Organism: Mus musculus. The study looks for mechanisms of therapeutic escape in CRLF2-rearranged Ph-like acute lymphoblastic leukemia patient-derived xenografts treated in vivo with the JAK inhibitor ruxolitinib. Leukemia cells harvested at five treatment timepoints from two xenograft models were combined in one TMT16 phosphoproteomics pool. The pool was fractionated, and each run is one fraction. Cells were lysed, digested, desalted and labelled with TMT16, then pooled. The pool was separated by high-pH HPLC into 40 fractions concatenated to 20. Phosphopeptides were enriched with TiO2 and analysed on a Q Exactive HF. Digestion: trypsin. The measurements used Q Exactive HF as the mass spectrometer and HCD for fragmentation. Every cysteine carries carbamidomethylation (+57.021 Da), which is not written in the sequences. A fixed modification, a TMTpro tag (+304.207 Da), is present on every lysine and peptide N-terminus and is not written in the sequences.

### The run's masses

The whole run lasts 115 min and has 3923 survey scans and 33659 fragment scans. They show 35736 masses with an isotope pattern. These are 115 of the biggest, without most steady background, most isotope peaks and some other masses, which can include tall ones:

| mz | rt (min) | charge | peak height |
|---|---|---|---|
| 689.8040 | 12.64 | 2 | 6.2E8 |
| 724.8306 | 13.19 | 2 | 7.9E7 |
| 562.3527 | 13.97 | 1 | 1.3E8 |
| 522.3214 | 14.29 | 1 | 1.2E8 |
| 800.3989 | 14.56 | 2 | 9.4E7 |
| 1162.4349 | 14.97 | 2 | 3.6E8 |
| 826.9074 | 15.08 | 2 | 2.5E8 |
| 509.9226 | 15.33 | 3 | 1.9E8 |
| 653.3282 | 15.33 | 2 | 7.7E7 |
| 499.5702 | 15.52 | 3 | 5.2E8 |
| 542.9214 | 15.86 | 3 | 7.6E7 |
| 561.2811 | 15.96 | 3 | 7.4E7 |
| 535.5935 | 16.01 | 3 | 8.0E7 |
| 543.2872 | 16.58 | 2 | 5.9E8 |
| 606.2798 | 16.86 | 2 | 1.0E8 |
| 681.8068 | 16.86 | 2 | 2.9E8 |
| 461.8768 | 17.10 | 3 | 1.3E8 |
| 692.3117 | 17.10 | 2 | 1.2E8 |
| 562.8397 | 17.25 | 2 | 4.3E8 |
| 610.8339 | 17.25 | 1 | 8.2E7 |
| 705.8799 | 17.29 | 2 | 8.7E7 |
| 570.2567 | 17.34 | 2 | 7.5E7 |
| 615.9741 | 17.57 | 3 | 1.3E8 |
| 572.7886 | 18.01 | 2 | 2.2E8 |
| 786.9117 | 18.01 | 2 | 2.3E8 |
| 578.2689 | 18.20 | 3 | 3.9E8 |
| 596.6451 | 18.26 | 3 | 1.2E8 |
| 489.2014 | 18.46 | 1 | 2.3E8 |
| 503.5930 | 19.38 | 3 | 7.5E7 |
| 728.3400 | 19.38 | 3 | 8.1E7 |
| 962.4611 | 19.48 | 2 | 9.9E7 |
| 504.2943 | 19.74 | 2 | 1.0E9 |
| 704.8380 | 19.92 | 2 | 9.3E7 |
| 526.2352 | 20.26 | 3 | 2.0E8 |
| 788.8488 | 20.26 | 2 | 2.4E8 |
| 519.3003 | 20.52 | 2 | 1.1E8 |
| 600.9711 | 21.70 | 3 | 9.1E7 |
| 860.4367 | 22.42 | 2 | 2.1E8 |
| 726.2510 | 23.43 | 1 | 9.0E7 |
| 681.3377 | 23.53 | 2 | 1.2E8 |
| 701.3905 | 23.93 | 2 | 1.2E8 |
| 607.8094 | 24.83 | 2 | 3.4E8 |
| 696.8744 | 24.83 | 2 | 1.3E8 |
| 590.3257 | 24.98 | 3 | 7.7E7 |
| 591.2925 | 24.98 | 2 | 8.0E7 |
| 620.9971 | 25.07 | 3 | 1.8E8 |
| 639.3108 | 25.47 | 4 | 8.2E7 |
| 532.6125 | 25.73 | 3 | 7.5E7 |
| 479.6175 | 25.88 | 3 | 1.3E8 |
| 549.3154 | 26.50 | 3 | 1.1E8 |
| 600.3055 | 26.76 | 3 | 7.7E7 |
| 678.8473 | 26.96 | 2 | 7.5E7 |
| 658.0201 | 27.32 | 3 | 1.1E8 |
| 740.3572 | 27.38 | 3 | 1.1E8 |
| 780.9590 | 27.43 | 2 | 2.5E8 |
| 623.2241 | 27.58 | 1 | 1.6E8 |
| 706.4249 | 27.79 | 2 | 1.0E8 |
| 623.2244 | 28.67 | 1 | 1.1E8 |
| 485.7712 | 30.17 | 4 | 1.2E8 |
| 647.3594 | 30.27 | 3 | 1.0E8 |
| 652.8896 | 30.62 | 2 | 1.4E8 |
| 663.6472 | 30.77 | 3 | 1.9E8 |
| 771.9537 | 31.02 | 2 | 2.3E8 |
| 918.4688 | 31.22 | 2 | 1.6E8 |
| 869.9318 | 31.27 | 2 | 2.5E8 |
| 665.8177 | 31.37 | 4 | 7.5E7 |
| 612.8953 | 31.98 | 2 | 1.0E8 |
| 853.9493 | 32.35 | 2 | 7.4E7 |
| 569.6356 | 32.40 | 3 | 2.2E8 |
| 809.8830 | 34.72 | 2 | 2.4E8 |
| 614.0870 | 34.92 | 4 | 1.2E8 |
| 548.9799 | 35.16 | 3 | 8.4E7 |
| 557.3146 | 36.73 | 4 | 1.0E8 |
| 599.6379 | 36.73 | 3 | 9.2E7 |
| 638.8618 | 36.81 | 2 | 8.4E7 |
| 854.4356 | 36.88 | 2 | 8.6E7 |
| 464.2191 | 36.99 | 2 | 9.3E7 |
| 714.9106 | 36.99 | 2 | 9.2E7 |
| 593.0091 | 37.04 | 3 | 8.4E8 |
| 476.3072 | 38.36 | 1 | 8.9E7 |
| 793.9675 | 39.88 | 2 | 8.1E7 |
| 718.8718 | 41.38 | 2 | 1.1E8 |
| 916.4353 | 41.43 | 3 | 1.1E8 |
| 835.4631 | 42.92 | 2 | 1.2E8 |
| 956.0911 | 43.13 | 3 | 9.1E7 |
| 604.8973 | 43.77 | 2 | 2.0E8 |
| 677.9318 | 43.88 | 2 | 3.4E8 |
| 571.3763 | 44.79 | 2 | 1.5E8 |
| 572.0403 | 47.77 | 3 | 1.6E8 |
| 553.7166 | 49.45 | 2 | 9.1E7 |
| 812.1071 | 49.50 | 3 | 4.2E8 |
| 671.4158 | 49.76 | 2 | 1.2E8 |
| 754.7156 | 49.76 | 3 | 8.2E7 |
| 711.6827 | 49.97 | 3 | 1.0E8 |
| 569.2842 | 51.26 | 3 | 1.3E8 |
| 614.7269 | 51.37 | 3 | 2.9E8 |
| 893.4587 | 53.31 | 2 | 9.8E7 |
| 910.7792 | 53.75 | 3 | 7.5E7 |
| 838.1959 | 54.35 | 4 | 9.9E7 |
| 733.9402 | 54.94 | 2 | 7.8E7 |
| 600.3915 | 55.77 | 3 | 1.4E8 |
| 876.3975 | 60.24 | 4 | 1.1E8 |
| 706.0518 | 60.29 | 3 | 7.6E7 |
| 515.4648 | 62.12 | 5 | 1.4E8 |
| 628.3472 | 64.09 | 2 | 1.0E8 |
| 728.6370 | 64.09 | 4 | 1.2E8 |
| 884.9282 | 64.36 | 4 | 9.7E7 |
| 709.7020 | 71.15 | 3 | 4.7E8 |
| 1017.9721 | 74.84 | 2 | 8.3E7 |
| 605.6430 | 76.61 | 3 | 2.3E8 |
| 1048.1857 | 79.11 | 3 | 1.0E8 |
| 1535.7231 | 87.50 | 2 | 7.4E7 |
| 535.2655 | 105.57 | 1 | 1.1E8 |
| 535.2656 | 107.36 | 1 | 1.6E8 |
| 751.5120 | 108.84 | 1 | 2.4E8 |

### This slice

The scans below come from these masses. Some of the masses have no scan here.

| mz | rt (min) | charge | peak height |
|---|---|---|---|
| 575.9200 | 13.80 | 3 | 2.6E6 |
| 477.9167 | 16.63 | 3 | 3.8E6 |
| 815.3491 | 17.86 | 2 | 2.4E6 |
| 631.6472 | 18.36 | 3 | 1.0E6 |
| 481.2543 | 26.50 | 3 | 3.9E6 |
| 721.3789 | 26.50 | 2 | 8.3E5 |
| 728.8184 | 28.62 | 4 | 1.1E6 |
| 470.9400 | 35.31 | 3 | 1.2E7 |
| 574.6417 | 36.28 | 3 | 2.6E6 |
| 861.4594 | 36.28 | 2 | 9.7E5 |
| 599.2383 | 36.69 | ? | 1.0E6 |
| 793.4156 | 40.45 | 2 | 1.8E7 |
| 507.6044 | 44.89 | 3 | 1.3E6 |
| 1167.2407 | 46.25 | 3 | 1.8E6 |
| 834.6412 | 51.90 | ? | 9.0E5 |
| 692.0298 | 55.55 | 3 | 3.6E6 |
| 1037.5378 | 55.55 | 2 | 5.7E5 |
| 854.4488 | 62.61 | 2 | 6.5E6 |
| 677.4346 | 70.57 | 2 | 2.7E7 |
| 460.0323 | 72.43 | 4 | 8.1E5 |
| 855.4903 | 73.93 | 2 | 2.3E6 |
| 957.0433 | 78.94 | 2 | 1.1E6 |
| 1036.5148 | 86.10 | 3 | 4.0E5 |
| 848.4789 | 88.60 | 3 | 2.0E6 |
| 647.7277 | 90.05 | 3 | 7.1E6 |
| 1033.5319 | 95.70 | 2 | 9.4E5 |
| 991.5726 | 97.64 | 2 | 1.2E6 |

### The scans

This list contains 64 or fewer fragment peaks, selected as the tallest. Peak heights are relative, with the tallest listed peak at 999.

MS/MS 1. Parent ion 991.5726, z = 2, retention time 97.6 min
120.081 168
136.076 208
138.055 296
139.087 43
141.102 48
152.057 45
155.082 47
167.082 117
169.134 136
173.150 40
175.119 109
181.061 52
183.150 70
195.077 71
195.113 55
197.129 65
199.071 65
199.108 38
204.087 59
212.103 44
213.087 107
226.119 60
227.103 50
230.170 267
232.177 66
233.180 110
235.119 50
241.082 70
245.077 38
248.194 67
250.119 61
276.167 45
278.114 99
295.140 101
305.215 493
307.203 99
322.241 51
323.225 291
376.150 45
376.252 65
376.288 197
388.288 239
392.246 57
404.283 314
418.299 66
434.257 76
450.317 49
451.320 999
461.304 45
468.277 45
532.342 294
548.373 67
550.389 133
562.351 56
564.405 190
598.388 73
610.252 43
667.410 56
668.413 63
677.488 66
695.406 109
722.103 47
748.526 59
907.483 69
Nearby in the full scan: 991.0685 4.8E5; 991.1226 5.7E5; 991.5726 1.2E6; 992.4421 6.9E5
Peptide call: VQYPDYYAIIK isolated at M+1
Posterior probability: 99%
Also possible: n/a
Annotated peaks: [(451.320, "y(1)"), (564.405, "y(2)"), (677.488, "y(3)"), (748.526, "y(4)"), (404.283, "b(1)"), (532.342, "b(2)"), (695.406, "b(3)"), (907.483, "b(5)"), (376.288, "a(1)"), (667.410, "a(3)"), (376.150, "internal-YPD"), (610.252, "internal-PDYYA"), (136.076, "imm. Y"), (305.215, "cleaved tag"), (668.413, "a(3) M+1")]

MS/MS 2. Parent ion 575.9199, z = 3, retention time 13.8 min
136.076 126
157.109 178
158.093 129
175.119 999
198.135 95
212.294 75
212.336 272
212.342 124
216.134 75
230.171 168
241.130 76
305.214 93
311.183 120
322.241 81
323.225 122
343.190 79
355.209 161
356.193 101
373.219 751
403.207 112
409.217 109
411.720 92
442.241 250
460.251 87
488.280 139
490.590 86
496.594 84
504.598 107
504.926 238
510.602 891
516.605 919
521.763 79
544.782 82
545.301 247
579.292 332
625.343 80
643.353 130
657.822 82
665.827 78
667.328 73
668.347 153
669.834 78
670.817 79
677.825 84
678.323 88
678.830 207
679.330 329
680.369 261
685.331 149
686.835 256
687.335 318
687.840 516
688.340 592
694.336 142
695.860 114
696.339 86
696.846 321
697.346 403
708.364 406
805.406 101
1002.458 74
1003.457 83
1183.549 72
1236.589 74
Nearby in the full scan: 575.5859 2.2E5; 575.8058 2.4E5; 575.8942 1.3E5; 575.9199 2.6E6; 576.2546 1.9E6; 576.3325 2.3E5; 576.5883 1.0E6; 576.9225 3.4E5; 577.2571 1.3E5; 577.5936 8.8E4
Peptide call: GGS(ph)GYHSRS(ph)PTR
Posterior probability: 85%
Also possible: GGS(ph)GYHS(ph)RSPTR (5%)
Annotated peaks (best match): [(175.119, "y(1)"), (373.219, "y(3)"), (157.109, "y(1)-H2O"), (158.093, "y(1)-NH3"), (355.209, "y(3)-H2O"), (356.193, "y(3)-NH3"), (442.241, "y(4)-H3PO4"), (343.190, "y(6)-H3PO4++"), (411.720, "y(7)-H3PO4++"), (521.763, "y(9)-H3PO4++"), (488.280, "b(3)-H3PO4"), (545.301, "b(4)-H3PO4"), (708.364, "b(5)-H3PO4"), (544.782, "b(8)-H3PO4++"), (136.076, "imm. Y"), (305.214, "cleaved tag")]

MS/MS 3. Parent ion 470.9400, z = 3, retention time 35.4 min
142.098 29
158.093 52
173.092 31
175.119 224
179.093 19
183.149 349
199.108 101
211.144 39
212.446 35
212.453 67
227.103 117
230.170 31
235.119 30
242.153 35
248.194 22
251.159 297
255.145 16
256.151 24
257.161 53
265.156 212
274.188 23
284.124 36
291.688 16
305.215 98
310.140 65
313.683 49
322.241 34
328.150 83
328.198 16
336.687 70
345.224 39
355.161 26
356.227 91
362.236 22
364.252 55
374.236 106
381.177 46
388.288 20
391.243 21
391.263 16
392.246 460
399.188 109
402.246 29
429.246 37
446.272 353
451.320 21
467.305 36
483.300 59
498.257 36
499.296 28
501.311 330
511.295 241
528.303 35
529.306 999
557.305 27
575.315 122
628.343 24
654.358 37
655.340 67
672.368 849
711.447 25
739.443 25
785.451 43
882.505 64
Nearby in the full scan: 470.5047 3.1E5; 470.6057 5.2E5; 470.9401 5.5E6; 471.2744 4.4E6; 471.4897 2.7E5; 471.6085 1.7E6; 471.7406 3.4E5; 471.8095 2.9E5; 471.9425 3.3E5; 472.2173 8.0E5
Peptide call: SHPLPETAVR
Posterior probability: 99%
Also possible: n/a
Annotated peaks: [(175.119, "y(1)"), (274.188, "y(2)"), (345.224, "y(3)"), (446.272, "y(4)"), (575.315, "y(5)"), (672.368, "y(6)"), (336.687, "y(6)++"), (785.451, "y(7)"), (882.505, "y(8)"), (392.246, "b(1)"), (529.306, "b(2)"), (265.156, "b(2)++"), (313.683, "b(3)++"), (739.443, "b(4)"), (158.093, "y(1)-NH3"), (257.161, "y(2)-NH3"), (328.198, "y(3)-NH3"), (429.246, "y(4)-NH3"), (557.305, "y(5)-H2O"), (654.358, "y(6)-H2O"), (655.340, "y(6)-NH3"), (511.295, "b(2)-H2O"), (256.151, "b(2)-H2O++"), (364.252, "a(1)"), (501.311, "a(2)"), (711.447, "a(4)"), (173.092, "internal-TA"), (183.149, "internal-PL-CO"), (199.108, "internal-PE-CO"), (211.144, "internal-PL"), (227.103, "internal-PE"), (235.119, "internal-HP"), (310.140, "internal-PET-H2O"), (328.150, "internal-PET"), (399.188, "internal-PETA"), (498.257, "internal-PETAV"), (305.215, "cleaved tag")]

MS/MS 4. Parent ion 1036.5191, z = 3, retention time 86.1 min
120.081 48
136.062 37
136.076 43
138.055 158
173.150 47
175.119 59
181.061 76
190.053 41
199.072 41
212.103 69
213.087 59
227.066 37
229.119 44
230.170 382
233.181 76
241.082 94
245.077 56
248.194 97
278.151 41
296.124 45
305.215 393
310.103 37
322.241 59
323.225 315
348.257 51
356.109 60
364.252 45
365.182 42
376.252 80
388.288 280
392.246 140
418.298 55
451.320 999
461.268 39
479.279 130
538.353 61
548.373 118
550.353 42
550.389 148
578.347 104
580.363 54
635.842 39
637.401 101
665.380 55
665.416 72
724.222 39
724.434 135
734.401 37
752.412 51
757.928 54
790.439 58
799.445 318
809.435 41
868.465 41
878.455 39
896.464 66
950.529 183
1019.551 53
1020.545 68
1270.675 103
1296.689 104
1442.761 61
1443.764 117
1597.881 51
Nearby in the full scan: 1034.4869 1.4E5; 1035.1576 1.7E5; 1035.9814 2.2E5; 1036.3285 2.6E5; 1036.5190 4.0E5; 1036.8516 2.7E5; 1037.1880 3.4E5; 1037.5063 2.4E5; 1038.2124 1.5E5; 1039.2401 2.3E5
Peptide call: SSVSSGSWKT(ph)PPTS(ph)PESWK
Posterior probability: 95%
Also possible: n/a
Annotated peaks: [(451.320, "y(1)"), (637.401, "y(2)"), (724.434, "y(3)"), (950.529, "y(5)"), (392.246, "b(1)"), (479.279, "b(2)"), (578.347, "b(3)"), (665.380, "b(4)"), (752.412, "b(5)"), (809.435, "b(6)"), (896.464, "b(7)"), (757.928, "b(9)++"), (1019.551, "y(6)-H3PO4"), (461.268, "b(2)-H2O"), (734.401, "b(5)-H2O"), (878.455, "b(7)-H2O"), (1597.881, "b(10)-H3PO4"), (799.445, "b(10)-H3PO4++"), (364.252, "a(1)"), (550.353, "a(3)"), (868.465, "a(7)"), (305.215, "cleaved tag")]

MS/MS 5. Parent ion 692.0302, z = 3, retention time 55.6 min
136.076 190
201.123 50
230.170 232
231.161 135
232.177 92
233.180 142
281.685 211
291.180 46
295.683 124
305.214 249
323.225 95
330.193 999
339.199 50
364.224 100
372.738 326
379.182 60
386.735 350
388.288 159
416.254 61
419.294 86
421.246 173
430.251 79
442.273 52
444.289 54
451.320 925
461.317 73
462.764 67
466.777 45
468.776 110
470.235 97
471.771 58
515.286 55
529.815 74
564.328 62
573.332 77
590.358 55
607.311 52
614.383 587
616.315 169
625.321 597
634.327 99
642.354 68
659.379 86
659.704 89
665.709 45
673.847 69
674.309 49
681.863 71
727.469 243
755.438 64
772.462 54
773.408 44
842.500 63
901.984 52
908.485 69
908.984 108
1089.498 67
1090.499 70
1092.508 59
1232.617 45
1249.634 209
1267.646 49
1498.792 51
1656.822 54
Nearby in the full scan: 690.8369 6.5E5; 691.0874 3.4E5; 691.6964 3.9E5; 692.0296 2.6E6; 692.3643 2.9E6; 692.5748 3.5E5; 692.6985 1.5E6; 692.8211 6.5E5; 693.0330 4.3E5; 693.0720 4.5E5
Peptide call: RES(ph)LSTSSDLYK
Posterior probability: 99%
Also possible: n/a
Annotated peaks: [(451.320, "y(1)"), (614.383, "y(2)"), (727.469, "y(3)"), (842.500, "y(4)"), (461.317, "b(1)"), (231.161, "b(1)++"), (590.358, "b(2)"), (295.683, "b(2)++"), (379.182, "b(3)++"), (674.309, "b(9)++"), (573.332, "b(2)-NH3"), (330.193, "b(3)-H3PO4++"), (772.462, "b(4)-H3PO4"), (386.735, "b(4)-H3PO4++"), (430.251, "b(5)-H3PO4++"), (470.235, "b(5)-H2O++"), (1249.634, "b(9)-H3PO4"), (625.321, "b(9)-H3PO4++"), (681.863, "b(10)-H3PO4++"), (201.123, "internal-LS"), (136.076, "imm. Y"), (305.214, "cleaved tag")]

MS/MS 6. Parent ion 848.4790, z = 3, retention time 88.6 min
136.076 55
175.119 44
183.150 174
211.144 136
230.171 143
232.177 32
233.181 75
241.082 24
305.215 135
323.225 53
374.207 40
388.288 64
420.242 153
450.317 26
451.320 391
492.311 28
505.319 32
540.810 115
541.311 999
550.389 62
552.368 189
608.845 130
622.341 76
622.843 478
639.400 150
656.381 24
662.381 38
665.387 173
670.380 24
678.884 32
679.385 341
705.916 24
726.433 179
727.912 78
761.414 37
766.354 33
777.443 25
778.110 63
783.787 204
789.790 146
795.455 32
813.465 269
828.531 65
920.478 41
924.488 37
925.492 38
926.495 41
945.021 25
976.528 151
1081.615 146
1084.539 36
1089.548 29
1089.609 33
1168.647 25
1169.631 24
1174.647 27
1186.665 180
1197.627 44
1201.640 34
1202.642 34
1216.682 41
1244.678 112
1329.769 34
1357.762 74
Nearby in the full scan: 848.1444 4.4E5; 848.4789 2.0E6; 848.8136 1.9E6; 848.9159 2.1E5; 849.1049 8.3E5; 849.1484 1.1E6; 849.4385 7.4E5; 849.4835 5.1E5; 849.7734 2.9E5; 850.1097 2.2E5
Peptide call: DKNDYLPLYSSSTK
Posterior probability: 99%
Also possible: n/a
Annotated peaks: [(451.320, "y(1)"), (552.368, "y(2)"), (639.400, "y(3)"), (726.433, "y(4)"), (813.465, "y(5)"), (976.528, "y(6)"), (1089.609, "y(7)"), (1186.665, "y(8)"), (420.242, "b(1)"), (1081.615, "b(4)"), (541.311, "b(4)++"), (1244.678, "b(5)"), (622.843, "b(5)++"), (1357.762, "b(6)"), (679.385, "b(6)++"), (727.912, "b(7)++"), (795.455, "y(5)-H2O"), (1168.647, "y(8)-H2O"), (1169.631, "y(8)-NH3"), (670.380, "b(6)-H2O++"), (1216.682, "a(5)"), (1329.769, "a(6)"), (183.150, "internal-LP-CO"), (211.144, "internal-LP"), (374.207, "internal-YLP"), (662.381, "internal-KND"), (136.076, "imm. Y"), (305.215, "cleaved tag")]

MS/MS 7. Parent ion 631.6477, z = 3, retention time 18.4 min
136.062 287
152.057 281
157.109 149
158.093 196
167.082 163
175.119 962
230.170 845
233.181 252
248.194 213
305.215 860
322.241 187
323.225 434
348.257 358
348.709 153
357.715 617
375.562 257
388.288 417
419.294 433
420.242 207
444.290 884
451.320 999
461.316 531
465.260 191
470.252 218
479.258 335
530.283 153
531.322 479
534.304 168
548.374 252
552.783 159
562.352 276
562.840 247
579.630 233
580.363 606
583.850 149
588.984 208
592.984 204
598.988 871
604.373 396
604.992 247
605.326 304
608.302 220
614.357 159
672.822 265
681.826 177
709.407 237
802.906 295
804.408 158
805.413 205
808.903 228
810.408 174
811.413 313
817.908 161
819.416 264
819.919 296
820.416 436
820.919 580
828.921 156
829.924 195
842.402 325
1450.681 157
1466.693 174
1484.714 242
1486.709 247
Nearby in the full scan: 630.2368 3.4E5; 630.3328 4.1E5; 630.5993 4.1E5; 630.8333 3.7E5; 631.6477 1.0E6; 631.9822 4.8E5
Peptide call: RPSS(ph)GGEEEEK
Posterior probability: 70%
Also possible: RPS(ph)SGGEEEEK (25%)
Annotated peaks (best match): [(451.320, "y(1)"), (580.363, "y(2)"), (709.407, "y(3)"), (461.316, "b(1)"), (562.352, "y(2)-H2O"), (357.715, "b(4)-H3PO4++"), (479.258, "b(7)-H3PO4++"), (608.302, "b(9)-H3PO4++"), (672.822, "b(10)-H3PO4++"), (598.988, "precursor-H3PO4+++"), (305.215, "cleaved tag")]

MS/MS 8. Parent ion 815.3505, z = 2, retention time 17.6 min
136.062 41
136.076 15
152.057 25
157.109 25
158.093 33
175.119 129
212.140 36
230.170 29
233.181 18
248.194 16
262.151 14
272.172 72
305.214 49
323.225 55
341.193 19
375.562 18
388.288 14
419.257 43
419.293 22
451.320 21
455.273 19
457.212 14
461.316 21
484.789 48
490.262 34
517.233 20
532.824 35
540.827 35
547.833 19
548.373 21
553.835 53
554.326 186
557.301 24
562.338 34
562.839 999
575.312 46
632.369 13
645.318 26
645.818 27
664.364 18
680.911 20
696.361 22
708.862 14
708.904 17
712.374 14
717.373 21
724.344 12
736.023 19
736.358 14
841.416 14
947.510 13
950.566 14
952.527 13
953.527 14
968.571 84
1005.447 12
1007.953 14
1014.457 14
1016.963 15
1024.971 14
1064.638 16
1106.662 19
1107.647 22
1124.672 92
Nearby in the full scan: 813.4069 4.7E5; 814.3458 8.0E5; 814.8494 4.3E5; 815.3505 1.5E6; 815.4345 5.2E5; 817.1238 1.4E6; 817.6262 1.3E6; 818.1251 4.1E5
Peptide call: no peptide assigned

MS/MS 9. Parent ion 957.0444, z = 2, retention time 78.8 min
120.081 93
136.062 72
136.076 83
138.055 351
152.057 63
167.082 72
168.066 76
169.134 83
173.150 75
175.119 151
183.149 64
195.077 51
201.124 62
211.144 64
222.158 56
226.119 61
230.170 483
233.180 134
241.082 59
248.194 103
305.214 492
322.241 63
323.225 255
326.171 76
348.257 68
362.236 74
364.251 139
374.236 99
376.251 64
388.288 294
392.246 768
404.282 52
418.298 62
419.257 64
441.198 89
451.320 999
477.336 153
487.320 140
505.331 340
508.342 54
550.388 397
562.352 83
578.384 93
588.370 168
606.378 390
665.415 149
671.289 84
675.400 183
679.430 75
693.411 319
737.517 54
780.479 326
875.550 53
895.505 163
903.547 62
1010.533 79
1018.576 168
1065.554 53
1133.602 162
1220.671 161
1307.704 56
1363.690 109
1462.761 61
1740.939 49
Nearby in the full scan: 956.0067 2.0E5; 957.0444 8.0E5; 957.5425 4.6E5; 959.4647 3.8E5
Peptide call: SLTSPLDDTEVK
Posterior probability: 99%
Also possible: n/a
Annotated peaks: [(451.320, "y(1)"), (550.388, "y(2)"), (679.430, "y(3)"), (780.479, "y(4)"), (895.505, "y(5)"), (1010.533, "y(6)"), (1220.671, "y(8)"), (1307.704, "y(9)"), (392.246, "b(1)"), (505.331, "b(2)"), (606.378, "b(3)"), (693.411, "b(4)"), (903.547, "b(6)"), (1018.576, "b(7)"), (1133.602, "b(8)"), (1363.690, "b(10)"), (1462.761, "b(11)"), (487.320, "b(2)-H2O"), (588.370, "b(3)-H2O"), (675.400, "b(4)-H2O"), (364.251, "a(1)"), (477.336, "a(2)"), (578.384, "a(3)"), (665.415, "a(4)"), (875.550, "a(6)"), (183.149, "internal-PL-CO"), (211.144, "internal-PL"), (326.171, "internal-PLD"), (441.198, "internal-PLDD"), (671.289, "internal-PLDDTE"), (305.214, "cleaved tag")]

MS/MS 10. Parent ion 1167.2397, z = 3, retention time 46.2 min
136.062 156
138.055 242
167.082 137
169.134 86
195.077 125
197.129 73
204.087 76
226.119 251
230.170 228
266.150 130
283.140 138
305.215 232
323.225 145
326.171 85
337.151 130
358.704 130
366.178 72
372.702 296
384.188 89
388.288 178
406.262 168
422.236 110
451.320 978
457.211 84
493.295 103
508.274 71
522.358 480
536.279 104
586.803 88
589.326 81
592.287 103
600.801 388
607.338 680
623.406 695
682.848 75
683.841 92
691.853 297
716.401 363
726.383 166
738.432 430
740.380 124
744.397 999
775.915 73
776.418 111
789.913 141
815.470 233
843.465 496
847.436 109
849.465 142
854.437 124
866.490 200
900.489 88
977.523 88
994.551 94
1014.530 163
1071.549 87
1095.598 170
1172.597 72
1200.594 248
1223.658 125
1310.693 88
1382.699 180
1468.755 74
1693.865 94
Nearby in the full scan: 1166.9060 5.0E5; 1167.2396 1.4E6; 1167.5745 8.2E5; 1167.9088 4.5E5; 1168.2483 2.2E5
Peptide call: TSNHVGNGEIS(ph)PVEPQGTSGATQQDTAK isolated at M+1
Posterior probability: 99%
Also possible: n/a
Annotated peaks: [(451.320, "y(1)"), (522.358, "y(2)"), (623.406, "y(3)"), (738.432, "y(4)"), (866.490, "y(5)"), (994.551, "y(6)"), (1095.598, "y(7)"), (1223.658, "y(9)"), (1310.693, "y(10)"), (1468.755, "y(12)"), (1693.865, "y(14)"), (847.436, "y(14)++"), (406.262, "b(1)"), (493.295, "b(2)"), (607.338, "b(3)"), (744.397, "b(4)"), (372.702, "b(4)++"), (843.465, "b(5)"), (422.236, "b(5)++"), (900.489, "b(6)"), (1014.530, "b(7)"), (1071.549, "b(8)"), (536.279, "b(8)++"), (1200.594, "b(9)"), (600.801, "b(9)++"), (849.465, "y(5)-NH3"), (977.523, "y(6)-NH3"), (589.326, "b(3)-H2O"), (726.383, "b(4)-H2O"), (592.287, "b(9)-NH3++"), (1382.699, "b(11)-H3PO4"), (691.853, "b(11)-H3PO4++"), (740.380, "b(12)-H3PO4++"), (789.913, "b(13)-H3PO4++"), (854.437, "b(14)-H3PO4++"), (716.401, "a(4)"), (815.470, "a(5)"), (1172.597, "a(9)"), (169.134, "internal-PV-CO"), (197.129, "internal-PV"), (226.119, "internal-PQ"), (283.140, "internal-PQG"), (326.171, "internal-PVE"), (384.188, "internal-PQGT"), (305.215, "cleaved tag")]

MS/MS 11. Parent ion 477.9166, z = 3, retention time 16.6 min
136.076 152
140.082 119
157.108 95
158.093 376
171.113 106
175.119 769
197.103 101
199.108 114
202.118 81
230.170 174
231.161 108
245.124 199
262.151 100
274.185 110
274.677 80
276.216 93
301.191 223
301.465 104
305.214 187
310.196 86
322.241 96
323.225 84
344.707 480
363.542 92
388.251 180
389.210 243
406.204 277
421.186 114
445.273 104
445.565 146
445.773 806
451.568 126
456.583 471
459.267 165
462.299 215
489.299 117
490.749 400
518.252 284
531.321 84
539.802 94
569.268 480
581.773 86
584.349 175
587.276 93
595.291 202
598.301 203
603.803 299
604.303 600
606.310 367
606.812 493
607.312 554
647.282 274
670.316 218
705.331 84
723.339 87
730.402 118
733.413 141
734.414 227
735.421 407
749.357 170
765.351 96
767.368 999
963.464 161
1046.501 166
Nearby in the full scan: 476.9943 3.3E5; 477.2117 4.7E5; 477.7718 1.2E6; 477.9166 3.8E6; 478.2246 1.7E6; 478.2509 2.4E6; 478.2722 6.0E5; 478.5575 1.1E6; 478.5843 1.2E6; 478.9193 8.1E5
Peptide call: M(ox)GRPTYGSSR
Posterior probability: 99%
Also possible: n/a
Annotated peaks: [(175.119, "y(1)"), (262.151, "y(2)"), (406.204, "y(4)"), (569.268, "y(5)"), (670.316, "y(6)"), (767.368, "y(7)"), (490.749, "y(9)++"), (157.108, "y(1)-H2O"), (158.093, "y(1)-NH3"), (245.124, "y(2)-NH3"), (749.357, "y(7)-H2O"), (963.464, "y(9)-NH3"), (445.273, "b(2)-CH4SO"), (456.583, "precursor-CH4SO+++"), (136.076, "imm. Y"), (305.214, "cleaved tag")]

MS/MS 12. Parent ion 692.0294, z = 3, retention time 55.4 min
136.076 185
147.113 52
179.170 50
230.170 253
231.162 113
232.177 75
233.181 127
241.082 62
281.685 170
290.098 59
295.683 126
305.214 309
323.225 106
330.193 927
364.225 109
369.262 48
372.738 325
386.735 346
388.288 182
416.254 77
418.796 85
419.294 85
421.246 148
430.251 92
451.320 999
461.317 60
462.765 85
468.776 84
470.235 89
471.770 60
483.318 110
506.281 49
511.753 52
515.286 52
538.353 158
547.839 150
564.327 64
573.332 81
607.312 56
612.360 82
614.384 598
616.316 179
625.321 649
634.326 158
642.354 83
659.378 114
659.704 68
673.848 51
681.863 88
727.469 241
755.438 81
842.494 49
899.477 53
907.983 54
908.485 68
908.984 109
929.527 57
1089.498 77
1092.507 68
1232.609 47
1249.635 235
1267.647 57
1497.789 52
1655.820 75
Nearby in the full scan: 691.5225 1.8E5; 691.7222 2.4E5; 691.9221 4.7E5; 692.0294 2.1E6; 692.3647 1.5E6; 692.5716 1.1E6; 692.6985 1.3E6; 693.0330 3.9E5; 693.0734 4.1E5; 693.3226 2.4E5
The same precursor as scan 5 and at about the same time. The peaks in common include that scan's b(1), b(1)++, b(2)++, y(1), y(2), y(3) and y(4).
Peptide call: RES(ph)LSTSSDLYK
Posterior probability: 99%
Also possible: n/a
Annotated peaks: [(451.320, "y(1)"), (614.384, "y(2)"), (727.469, "y(3)"), (842.494, "y(4)"), (929.527, "y(5)"), (461.317, "b(1)"), (231.162, "b(1)++"), (295.683, "b(2)++"), (573.332, "b(2)-NH3"), (330.193, "b(3)-H3PO4++"), (386.735, "b(4)-H3PO4++"), (430.251, "b(5)-H3PO4++"), (470.235, "b(5)-H2O++"), (1249.635, "b(9)-H3PO4"), (625.321, "b(9)-H3PO4++"), (681.863, "b(10)-H3PO4++"), (290.098, "internal-SSD"), (136.076, "imm. Y"), (305.214, "cleaved tag")]

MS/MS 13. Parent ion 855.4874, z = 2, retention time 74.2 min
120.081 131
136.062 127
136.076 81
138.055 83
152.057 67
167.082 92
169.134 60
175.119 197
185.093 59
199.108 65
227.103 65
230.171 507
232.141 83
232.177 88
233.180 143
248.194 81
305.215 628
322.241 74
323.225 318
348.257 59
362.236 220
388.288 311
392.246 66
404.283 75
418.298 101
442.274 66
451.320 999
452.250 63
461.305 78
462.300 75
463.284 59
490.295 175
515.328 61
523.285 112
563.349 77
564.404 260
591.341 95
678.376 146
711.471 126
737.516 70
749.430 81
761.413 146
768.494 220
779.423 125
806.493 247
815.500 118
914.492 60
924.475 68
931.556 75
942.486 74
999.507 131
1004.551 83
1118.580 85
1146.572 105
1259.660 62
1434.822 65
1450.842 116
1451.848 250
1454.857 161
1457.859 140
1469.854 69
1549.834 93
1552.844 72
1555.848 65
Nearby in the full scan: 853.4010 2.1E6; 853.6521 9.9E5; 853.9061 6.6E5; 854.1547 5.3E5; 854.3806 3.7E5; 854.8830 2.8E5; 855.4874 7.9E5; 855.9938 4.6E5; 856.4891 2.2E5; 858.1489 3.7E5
Peptide call: GQTSTYGFLK
Posterior probability: 99%
Also possible: n/a
Annotated peaks: [(451.320, "y(1)"), (564.404, "y(2)"), (711.471, "y(3)"), (768.494, "y(4)"), (931.556, "y(5)"), (362.236, "b(1)"), (490.295, "b(2)"), (591.341, "b(3)"), (678.376, "b(4)"), (779.423, "b(5)"), (942.486, "b(6)"), (999.507, "b(7)"), (1146.572, "b(8)"), (1259.660, "b(9)"), (761.413, "b(5)-H2O"), (924.475, "b(6)-H2O"), (462.300, "a(2)"), (563.349, "a(3)"), (914.492, "a(6)"), (1118.580, "a(8)"), (120.081, "imm. F"), (136.076, "imm. Y"), (305.215, "cleaved tag")]

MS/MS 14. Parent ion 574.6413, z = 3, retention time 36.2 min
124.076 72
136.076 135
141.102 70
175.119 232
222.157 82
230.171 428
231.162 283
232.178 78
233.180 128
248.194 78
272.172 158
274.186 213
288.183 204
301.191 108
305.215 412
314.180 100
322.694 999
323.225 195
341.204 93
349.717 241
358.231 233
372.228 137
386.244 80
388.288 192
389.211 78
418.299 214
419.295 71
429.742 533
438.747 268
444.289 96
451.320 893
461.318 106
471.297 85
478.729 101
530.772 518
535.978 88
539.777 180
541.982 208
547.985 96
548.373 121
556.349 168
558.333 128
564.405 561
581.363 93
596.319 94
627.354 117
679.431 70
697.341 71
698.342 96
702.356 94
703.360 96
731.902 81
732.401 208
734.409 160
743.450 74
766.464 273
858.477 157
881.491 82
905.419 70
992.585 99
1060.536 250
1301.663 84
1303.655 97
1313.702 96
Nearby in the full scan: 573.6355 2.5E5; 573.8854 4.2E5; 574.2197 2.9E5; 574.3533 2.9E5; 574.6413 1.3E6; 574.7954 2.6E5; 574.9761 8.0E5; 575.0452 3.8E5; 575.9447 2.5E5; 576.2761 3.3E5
Peptide call: RNS(ph)VDSDLK
Posterior probability: 99%
Also possible: n/a
Annotated peaks: [(451.320, "y(1)"), (564.405, "y(2)"), (679.431, "y(3)"), (766.464, "y(4)"), (881.491, "y(5)"), (461.318, "b(1)"), (231.162, "b(1)++"), (288.183, "b(2)++"), (478.729, "b(5)++"), (558.333, "b(2)-NH3"), (322.694, "b(3)-H3PO4++"), (743.450, "b(4)-H3PO4"), (372.228, "b(4)-H3PO4++"), (858.477, "b(5)-H3PO4"), (429.742, "b(5)-H3PO4++"), (1060.536, "b(7)-H3PO4"), (530.772, "b(7)-H3PO4++"), (541.982, "precursor-H3PO4+++"), (305.215, "cleaved tag")]

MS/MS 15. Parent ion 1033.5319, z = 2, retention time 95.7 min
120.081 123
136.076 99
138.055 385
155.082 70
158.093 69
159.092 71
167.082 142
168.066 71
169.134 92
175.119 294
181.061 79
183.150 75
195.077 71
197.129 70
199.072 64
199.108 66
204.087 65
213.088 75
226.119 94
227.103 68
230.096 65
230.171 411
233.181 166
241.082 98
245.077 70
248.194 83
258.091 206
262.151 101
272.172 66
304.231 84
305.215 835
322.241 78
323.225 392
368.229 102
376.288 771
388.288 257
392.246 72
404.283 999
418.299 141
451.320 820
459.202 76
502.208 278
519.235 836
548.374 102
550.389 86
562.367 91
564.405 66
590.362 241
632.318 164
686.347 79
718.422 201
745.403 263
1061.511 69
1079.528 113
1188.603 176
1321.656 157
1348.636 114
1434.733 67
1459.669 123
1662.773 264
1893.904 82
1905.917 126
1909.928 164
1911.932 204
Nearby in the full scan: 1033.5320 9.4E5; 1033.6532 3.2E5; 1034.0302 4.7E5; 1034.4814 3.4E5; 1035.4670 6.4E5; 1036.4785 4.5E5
Peptide call: VWQCGGSLEIIPCSR
Posterior probability: 99%
Also possible: n/a
Annotated peaks: [(175.119, "y(1)"), (262.151, "y(2)"), (519.235, "y(4)"), (632.318, "y(5)"), (745.403, "y(6)"), (1188.603, "y(11)"), (1348.636, "y(12)"), (1662.773, "y(14)"), (404.283, "b(1)"), (590.362, "b(2)"), (718.422, "b(3)"), (1079.528, "b(7)"), (1321.656, "b(9)"), (1434.733, "b(10)"), (158.093, "y(1)-NH3"), (502.208, "y(4)-NH3"), (1459.669, "y(13)-NH3"), (1061.511, "b(7)-H2O"), (376.288, "a(1)"), (562.367, "a(2)"), (230.096, "internal-PC-CO"), (258.091, "internal-PC"), (159.092, "imm. W"), (305.215, "cleaved tag")]

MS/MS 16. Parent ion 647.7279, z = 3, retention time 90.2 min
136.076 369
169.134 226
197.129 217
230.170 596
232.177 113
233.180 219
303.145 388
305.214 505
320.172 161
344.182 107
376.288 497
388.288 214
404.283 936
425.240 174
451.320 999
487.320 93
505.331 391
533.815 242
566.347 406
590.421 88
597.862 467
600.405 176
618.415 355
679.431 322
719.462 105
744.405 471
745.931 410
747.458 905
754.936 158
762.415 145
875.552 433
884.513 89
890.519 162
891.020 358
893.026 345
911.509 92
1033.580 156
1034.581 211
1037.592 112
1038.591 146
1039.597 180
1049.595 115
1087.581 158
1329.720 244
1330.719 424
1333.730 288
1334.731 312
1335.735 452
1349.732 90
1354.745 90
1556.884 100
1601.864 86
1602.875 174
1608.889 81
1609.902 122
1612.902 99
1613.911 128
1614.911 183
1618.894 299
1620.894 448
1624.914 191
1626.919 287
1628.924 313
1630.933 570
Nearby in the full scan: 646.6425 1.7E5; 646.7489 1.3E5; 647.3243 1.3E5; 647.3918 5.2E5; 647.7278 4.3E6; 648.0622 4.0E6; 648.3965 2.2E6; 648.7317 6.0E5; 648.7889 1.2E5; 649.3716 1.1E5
Peptide call: VTLEYRPVIDK
Posterior probability: 99%
Also possible: n/a
Annotated peaks: [(451.320, "y(1)"), (566.347, "y(2)"), (679.431, "y(3)"), (875.552, "y(5)"), (597.862, "y(7)++"), (404.283, "b(1)"), (505.331, "b(2)"), (618.415, "b(3)"), (747.458, "b(4)"), (533.815, "b(6)++"), (745.931, "b(10)++"), (487.320, "b(2)-H2O"), (600.405, "b(3)-H2O"), (1049.595, "b(6)-NH3"), (376.288, "a(1)"), (590.421, "a(3)"), (719.462, "a(4)"), (169.134, "internal-PV-CO"), (197.129, "internal-PV"), (320.172, "internal-YR"), (344.182, "internal-TLE"), (425.240, "internal-PVID"), (136.076, "imm. Y"), (305.214, "cleaved tag")]

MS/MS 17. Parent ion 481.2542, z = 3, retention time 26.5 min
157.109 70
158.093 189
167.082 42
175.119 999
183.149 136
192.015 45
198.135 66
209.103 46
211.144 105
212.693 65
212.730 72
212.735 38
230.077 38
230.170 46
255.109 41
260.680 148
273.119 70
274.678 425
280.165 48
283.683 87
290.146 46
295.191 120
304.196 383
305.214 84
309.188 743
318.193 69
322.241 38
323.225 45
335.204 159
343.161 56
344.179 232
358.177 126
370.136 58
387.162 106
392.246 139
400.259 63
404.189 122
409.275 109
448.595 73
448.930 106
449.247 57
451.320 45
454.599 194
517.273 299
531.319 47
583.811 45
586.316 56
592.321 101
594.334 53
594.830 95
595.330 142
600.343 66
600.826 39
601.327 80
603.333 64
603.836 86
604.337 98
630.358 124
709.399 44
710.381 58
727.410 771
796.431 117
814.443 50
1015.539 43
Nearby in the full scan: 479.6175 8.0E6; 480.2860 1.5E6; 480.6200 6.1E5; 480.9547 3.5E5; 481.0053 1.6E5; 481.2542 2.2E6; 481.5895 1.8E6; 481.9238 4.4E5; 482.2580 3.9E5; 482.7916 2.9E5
Peptide call: SRS(ph)PLLNDR
Posterior probability: 99%
Also possible: n/a
Annotated peaks: [(175.119, "y(1)"), (290.146, "y(2)"), (404.189, "y(3)"), (517.273, "y(4)"), (630.358, "y(5)"), (727.410, "y(6)"), (392.246, "b(1)"), (274.678, "b(2)++"), (358.177, "b(3)++"), (157.109, "y(1)-H2O"), (158.093, "y(1)-NH3"), (273.119, "y(2)-NH3"), (387.162, "y(3)-NH3"), (709.399, "y(6)-H2O"), (710.381, "y(6)-NH3"), (796.431, "y(7)-H3PO4"), (531.319, "b(2)-NH3"), (309.188, "b(3)-H3PO4++"), (448.595, "precursor-H3PO4+++"), (183.149, "internal-PL-CO"), (211.144, "internal-PL"), (230.077, "internal-ND"), (343.161, "internal-LND"), (305.214, "cleaved tag"), (448.930, "precursor-H3PO4+++ M+1")]

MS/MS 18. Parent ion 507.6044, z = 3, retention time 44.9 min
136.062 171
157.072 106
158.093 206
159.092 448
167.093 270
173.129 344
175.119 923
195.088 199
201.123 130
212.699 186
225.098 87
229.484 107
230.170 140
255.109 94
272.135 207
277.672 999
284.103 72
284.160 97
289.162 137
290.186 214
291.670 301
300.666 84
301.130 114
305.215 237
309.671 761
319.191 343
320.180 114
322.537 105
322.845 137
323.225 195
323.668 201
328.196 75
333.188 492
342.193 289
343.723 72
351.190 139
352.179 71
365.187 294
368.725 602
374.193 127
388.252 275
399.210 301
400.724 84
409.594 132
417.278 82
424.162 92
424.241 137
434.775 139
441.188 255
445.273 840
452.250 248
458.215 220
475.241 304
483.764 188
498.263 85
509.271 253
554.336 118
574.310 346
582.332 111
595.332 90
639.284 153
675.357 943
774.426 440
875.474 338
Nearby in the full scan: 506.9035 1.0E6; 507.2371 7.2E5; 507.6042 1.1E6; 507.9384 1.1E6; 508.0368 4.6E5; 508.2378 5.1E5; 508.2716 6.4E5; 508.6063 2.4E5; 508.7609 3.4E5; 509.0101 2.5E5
Peptide call: M(ox)GHTVTVWNR
Posterior probability: 99%
Also possible: n/a
Annotated peaks: [(175.119, "y(1)"), (289.162, "y(2)"), (475.241, "y(3)"), (574.310, "y(4)"), (675.357, "y(5)"), (774.426, "y(6)"), (875.474, "y(7)"), (452.250, "b(1)"), (509.271, "b(2)"), (323.668, "b(3)++"), (374.193, "b(4)++"), (158.093, "y(1)-NH3"), (272.135, "y(2)-NH3"), (458.215, "y(3)-NH3"), (445.273, "b(2)-CH4SO"), (582.332, "b(3)-CH4SO"), (365.187, "b(4)-H2O++"), (159.092, "imm. W"), (305.215, "cleaved tag")]

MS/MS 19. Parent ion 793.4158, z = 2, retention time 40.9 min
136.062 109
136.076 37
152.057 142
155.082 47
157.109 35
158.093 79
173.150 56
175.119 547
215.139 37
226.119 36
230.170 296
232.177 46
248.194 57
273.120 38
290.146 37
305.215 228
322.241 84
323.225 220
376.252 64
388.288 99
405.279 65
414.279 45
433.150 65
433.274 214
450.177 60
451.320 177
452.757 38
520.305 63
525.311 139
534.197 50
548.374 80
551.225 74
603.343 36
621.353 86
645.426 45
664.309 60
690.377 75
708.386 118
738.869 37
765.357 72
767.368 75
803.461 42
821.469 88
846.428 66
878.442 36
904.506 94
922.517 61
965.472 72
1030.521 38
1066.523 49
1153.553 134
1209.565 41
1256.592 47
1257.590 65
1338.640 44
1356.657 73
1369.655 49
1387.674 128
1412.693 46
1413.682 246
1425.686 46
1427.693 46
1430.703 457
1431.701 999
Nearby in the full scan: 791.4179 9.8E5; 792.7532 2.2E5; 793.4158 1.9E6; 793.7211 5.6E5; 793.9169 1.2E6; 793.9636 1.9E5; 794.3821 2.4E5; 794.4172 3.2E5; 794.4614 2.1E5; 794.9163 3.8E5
Peptide call: QSTSLTLTCDR
Posterior probability: 99%
Also possible: n/a
Annotated peaks: [(175.119, "y(1)"), (290.146, "y(2)"), (450.177, "y(3)"), (551.225, "y(4)"), (664.309, "y(5)"), (765.357, "y(6)"), (878.442, "y(7)"), (965.472, "y(8)"), (1066.523, "y(9)"), (1153.553, "y(10)"), (433.274, "b(1)"), (520.305, "b(2)"), (621.353, "b(3)"), (708.386, "b(4)"), (821.469, "b(5)"), (922.517, "b(6)"), (157.109, "y(1)-H2O"), (158.093, "y(1)-NH3"), (273.120, "y(2)-NH3"), (433.150, "y(3)-NH3"), (534.197, "y(4)-NH3"), (603.343, "b(3)-H2O"), (690.377, "b(4)-H2O"), (803.461, "b(5)-H2O"), (904.506, "b(6)-H2O"), (405.279, "a(1)"), (305.215, "cleaved tag")]

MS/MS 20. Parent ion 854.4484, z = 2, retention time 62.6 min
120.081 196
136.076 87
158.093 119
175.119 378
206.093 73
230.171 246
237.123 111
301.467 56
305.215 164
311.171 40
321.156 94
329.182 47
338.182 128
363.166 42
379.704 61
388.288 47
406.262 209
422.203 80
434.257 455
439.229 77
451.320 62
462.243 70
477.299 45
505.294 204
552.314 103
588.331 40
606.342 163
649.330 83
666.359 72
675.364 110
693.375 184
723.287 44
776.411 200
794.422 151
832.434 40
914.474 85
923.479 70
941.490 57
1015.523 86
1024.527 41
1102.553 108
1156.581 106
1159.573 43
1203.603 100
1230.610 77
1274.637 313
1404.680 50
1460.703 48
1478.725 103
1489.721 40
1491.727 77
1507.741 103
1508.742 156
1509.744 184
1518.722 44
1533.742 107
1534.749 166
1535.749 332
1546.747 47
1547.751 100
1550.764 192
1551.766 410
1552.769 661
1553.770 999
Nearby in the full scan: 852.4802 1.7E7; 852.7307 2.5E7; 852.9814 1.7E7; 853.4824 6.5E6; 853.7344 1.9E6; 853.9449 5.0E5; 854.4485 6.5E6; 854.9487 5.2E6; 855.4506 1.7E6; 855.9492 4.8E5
Peptide call: EATSTFTNITYR
Posterior probability: 99%
Also possible: n/a
Annotated peaks: [(175.119, "y(1)"), (338.182, "y(2)"), (439.229, "y(3)"), (552.314, "y(4)"), (666.359, "y(5)"), (914.474, "y(7)"), (1015.523, "y(8)"), (1102.553, "y(9)"), (1203.603, "y(10)"), (1274.637, "y(11)"), (434.257, "b(1)"), (505.294, "b(2)"), (606.342, "b(3)"), (693.375, "b(4)"), (794.422, "b(5)"), (941.490, "b(6)"), (1156.581, "b(8)"), (158.093, "y(1)-NH3"), (321.156, "y(2)-NH3"), (422.203, "y(3)-NH3"), (649.330, "y(5)-NH3"), (588.331, "b(3)-H2O"), (675.364, "b(4)-H2O"), (776.411, "b(5)-H2O"), (923.479, "b(6)-H2O"), (1024.527, "b(7)-H2O"), (406.262, "a(1)"), (477.299, "a(2)"), (311.171, "internal-TNI-H2O"), (329.182, "internal-TNI"), (363.166, "internal-FTN"), (120.081, "imm. F"), (136.076, "imm. Y"), (305.215, "cleaved tag")]

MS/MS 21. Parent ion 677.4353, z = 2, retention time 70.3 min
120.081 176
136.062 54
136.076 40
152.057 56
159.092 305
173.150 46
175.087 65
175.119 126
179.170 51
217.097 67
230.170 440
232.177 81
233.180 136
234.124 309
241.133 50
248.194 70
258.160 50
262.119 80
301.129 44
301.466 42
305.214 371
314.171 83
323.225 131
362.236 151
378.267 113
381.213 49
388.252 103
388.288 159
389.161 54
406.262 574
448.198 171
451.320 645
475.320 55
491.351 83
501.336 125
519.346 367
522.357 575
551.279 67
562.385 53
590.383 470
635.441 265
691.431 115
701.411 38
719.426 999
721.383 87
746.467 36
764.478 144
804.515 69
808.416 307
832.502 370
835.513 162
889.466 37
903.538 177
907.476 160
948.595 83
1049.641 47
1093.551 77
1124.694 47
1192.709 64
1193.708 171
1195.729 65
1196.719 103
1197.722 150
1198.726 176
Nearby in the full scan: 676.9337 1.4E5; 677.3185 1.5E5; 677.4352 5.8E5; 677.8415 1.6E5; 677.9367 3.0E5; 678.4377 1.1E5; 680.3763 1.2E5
Peptide call: TLAEIAK
Posterior probability: 95%
Also possible: n/a
Annotated peaks: [(451.320, "y(1)"), (522.357, "y(2)"), (635.441, "y(3)"), (764.478, "y(4)"), (835.513, "y(5)"), (406.262, "b(1)"), (519.346, "b(2)"), (590.383, "b(3)"), (719.426, "b(4)"), (832.502, "b(5)"), (903.538, "b(6)"), (746.467, "y(4)-H2O"), (501.336, "b(2)-H2O"), (701.411, "b(4)-H2O"), (378.267, "a(1)"), (491.351, "a(2)"), (562.385, "a(3)"), (691.431, "a(4)"), (804.515, "a(5)"), (314.171, "internal-LAE"), (305.214, "cleaved tag")]

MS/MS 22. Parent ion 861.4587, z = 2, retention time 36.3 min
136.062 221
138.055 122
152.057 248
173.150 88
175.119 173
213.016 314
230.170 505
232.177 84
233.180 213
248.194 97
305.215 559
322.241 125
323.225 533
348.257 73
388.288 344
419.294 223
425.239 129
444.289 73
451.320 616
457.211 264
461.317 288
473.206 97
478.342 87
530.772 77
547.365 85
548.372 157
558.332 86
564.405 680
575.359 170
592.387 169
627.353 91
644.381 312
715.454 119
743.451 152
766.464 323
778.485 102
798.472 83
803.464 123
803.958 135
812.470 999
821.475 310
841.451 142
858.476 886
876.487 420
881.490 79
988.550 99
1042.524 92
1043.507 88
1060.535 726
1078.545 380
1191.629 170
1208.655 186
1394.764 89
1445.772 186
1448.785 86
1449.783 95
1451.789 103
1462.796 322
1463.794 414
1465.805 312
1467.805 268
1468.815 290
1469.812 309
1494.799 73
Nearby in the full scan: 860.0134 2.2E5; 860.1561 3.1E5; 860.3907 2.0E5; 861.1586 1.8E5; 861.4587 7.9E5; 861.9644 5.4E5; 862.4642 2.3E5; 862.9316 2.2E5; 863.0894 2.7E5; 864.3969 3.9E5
The same neutral mass as scan 14, at another charge and at about the same time. Recurring here: scan 14's b(1), y(1), y(2), y(4) and y(5).
Peptide call: RNS(ph)VDSDLK
Posterior probability: 99%
Also possible: n/a
Annotated peaks: [(451.320, "y(1)"), (564.405, "y(2)"), (766.464, "y(4)"), (881.490, "y(5)"), (461.317, "b(1)"), (575.359, "b(2)"), (558.332, "b(2)-NH3"), (644.381, "b(3)-H3PO4"), (743.451, "b(4)-H3PO4"), (858.476, "b(5)-H3PO4"), (1060.535, "b(7)-H3PO4"), (530.772, "b(7)-H3PO4++"), (547.365, "a(2)"), (812.470, "precursor-H3PO4++"), (305.215, "cleaved tag")]

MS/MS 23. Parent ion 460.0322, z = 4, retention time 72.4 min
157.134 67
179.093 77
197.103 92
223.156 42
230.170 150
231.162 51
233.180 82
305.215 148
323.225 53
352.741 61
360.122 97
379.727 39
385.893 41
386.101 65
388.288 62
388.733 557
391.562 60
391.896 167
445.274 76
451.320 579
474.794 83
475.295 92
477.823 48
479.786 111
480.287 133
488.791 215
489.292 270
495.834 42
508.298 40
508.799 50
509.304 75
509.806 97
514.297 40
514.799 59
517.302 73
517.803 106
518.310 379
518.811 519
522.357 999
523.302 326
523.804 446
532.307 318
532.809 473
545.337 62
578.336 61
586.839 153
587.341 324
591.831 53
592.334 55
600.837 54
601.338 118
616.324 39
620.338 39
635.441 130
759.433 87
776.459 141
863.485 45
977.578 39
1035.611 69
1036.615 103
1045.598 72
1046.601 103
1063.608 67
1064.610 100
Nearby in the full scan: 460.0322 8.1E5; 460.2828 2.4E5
Peptide call: RTVDLSSHLAK isolated at M+2
Posterior probability: 99%
Also possible: n/a
Annotated peaks: [(451.320, "y(1)"), (522.357, "y(2)"), (635.441, "y(3)"), (231.162, "b(1)++"), (776.459, "b(4)"), (388.733, "b(4)++"), (445.274, "b(5)++"), (488.791, "b(6)++"), (1063.608, "b(7)"), (532.307, "b(7)++"), (600.837, "b(8)++"), (545.337, "b(2)-NH3"), (759.433, "b(4)-NH3"), (379.727, "b(4)-H2O++"), (479.786, "b(6)-H2O++"), (1045.598, "b(7)-H2O"), (523.302, "b(7)-H2O++"), (591.831, "b(8)-H2O++"), (1035.611, "a(7)"), (305.215, "cleaved tag"), (480.287, "b(6)-H2O++ M+1"), (489.292, "b(6)++ M+1"), (523.804, "b(7)-H2O++ M+1"), (532.809, "b(7)++ M+1"), (592.334, "b(8)-H2O++ M+1"), (601.338, "b(8)++ M+1"), (1036.615, "a(7) M+1"), (1046.601, "b(7)-H2O M+1"), (1064.610, "b(7) M+1")]

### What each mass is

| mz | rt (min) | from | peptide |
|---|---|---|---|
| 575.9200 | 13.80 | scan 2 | GGS(ph)GYHSRS(ph)PTR (site uncertain) |
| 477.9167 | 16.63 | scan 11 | M(ox)GRPTYGSSR |
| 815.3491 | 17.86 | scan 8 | not assigned |
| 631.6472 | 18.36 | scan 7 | RPSS(ph)GGEEEEK (site uncertain) |
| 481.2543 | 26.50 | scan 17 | SRS(ph)PLLNDR |
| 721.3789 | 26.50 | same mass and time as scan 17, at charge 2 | SRS(ph)PLLNDR |
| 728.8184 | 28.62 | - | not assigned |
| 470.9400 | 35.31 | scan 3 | SHPLPETAVR |
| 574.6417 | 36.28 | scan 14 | RNS(ph)VDSDLK |
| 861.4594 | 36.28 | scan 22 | RNS(ph)VDSDLK |
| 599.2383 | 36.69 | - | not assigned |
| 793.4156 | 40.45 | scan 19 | QSTSLTLTCDR |
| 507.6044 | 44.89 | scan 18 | M(ox)GHTVTVWNR |
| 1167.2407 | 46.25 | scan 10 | TSNHVGNGEIS(ph)PVEPQGTSGATQQDTAK isolated at M+1 |
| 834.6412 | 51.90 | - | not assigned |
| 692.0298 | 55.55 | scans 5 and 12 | RES(ph)LSTSSDLYK |
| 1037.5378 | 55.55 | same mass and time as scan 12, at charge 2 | RES(ph)LSTSSDLYK |
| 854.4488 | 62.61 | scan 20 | EATSTFTNITYR |
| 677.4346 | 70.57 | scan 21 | TLAEIAK |
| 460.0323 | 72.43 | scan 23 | RTVDLSSHLAK isolated at M+2 |
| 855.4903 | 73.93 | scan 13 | GQTSTYGFLK |
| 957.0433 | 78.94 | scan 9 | SLTSPLDDTEVK |
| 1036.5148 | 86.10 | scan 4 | SSVSSGSWKT(ph)PPTS(ph)PESWK |
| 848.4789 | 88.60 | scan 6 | DKNDYLPLYSSSTK |
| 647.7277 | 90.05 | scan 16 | VTLEYRPVIDK |
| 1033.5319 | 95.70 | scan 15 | VWQCGGSLEIIPCSR |
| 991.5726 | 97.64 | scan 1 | VQYPDYYAIIK isolated at M+1 |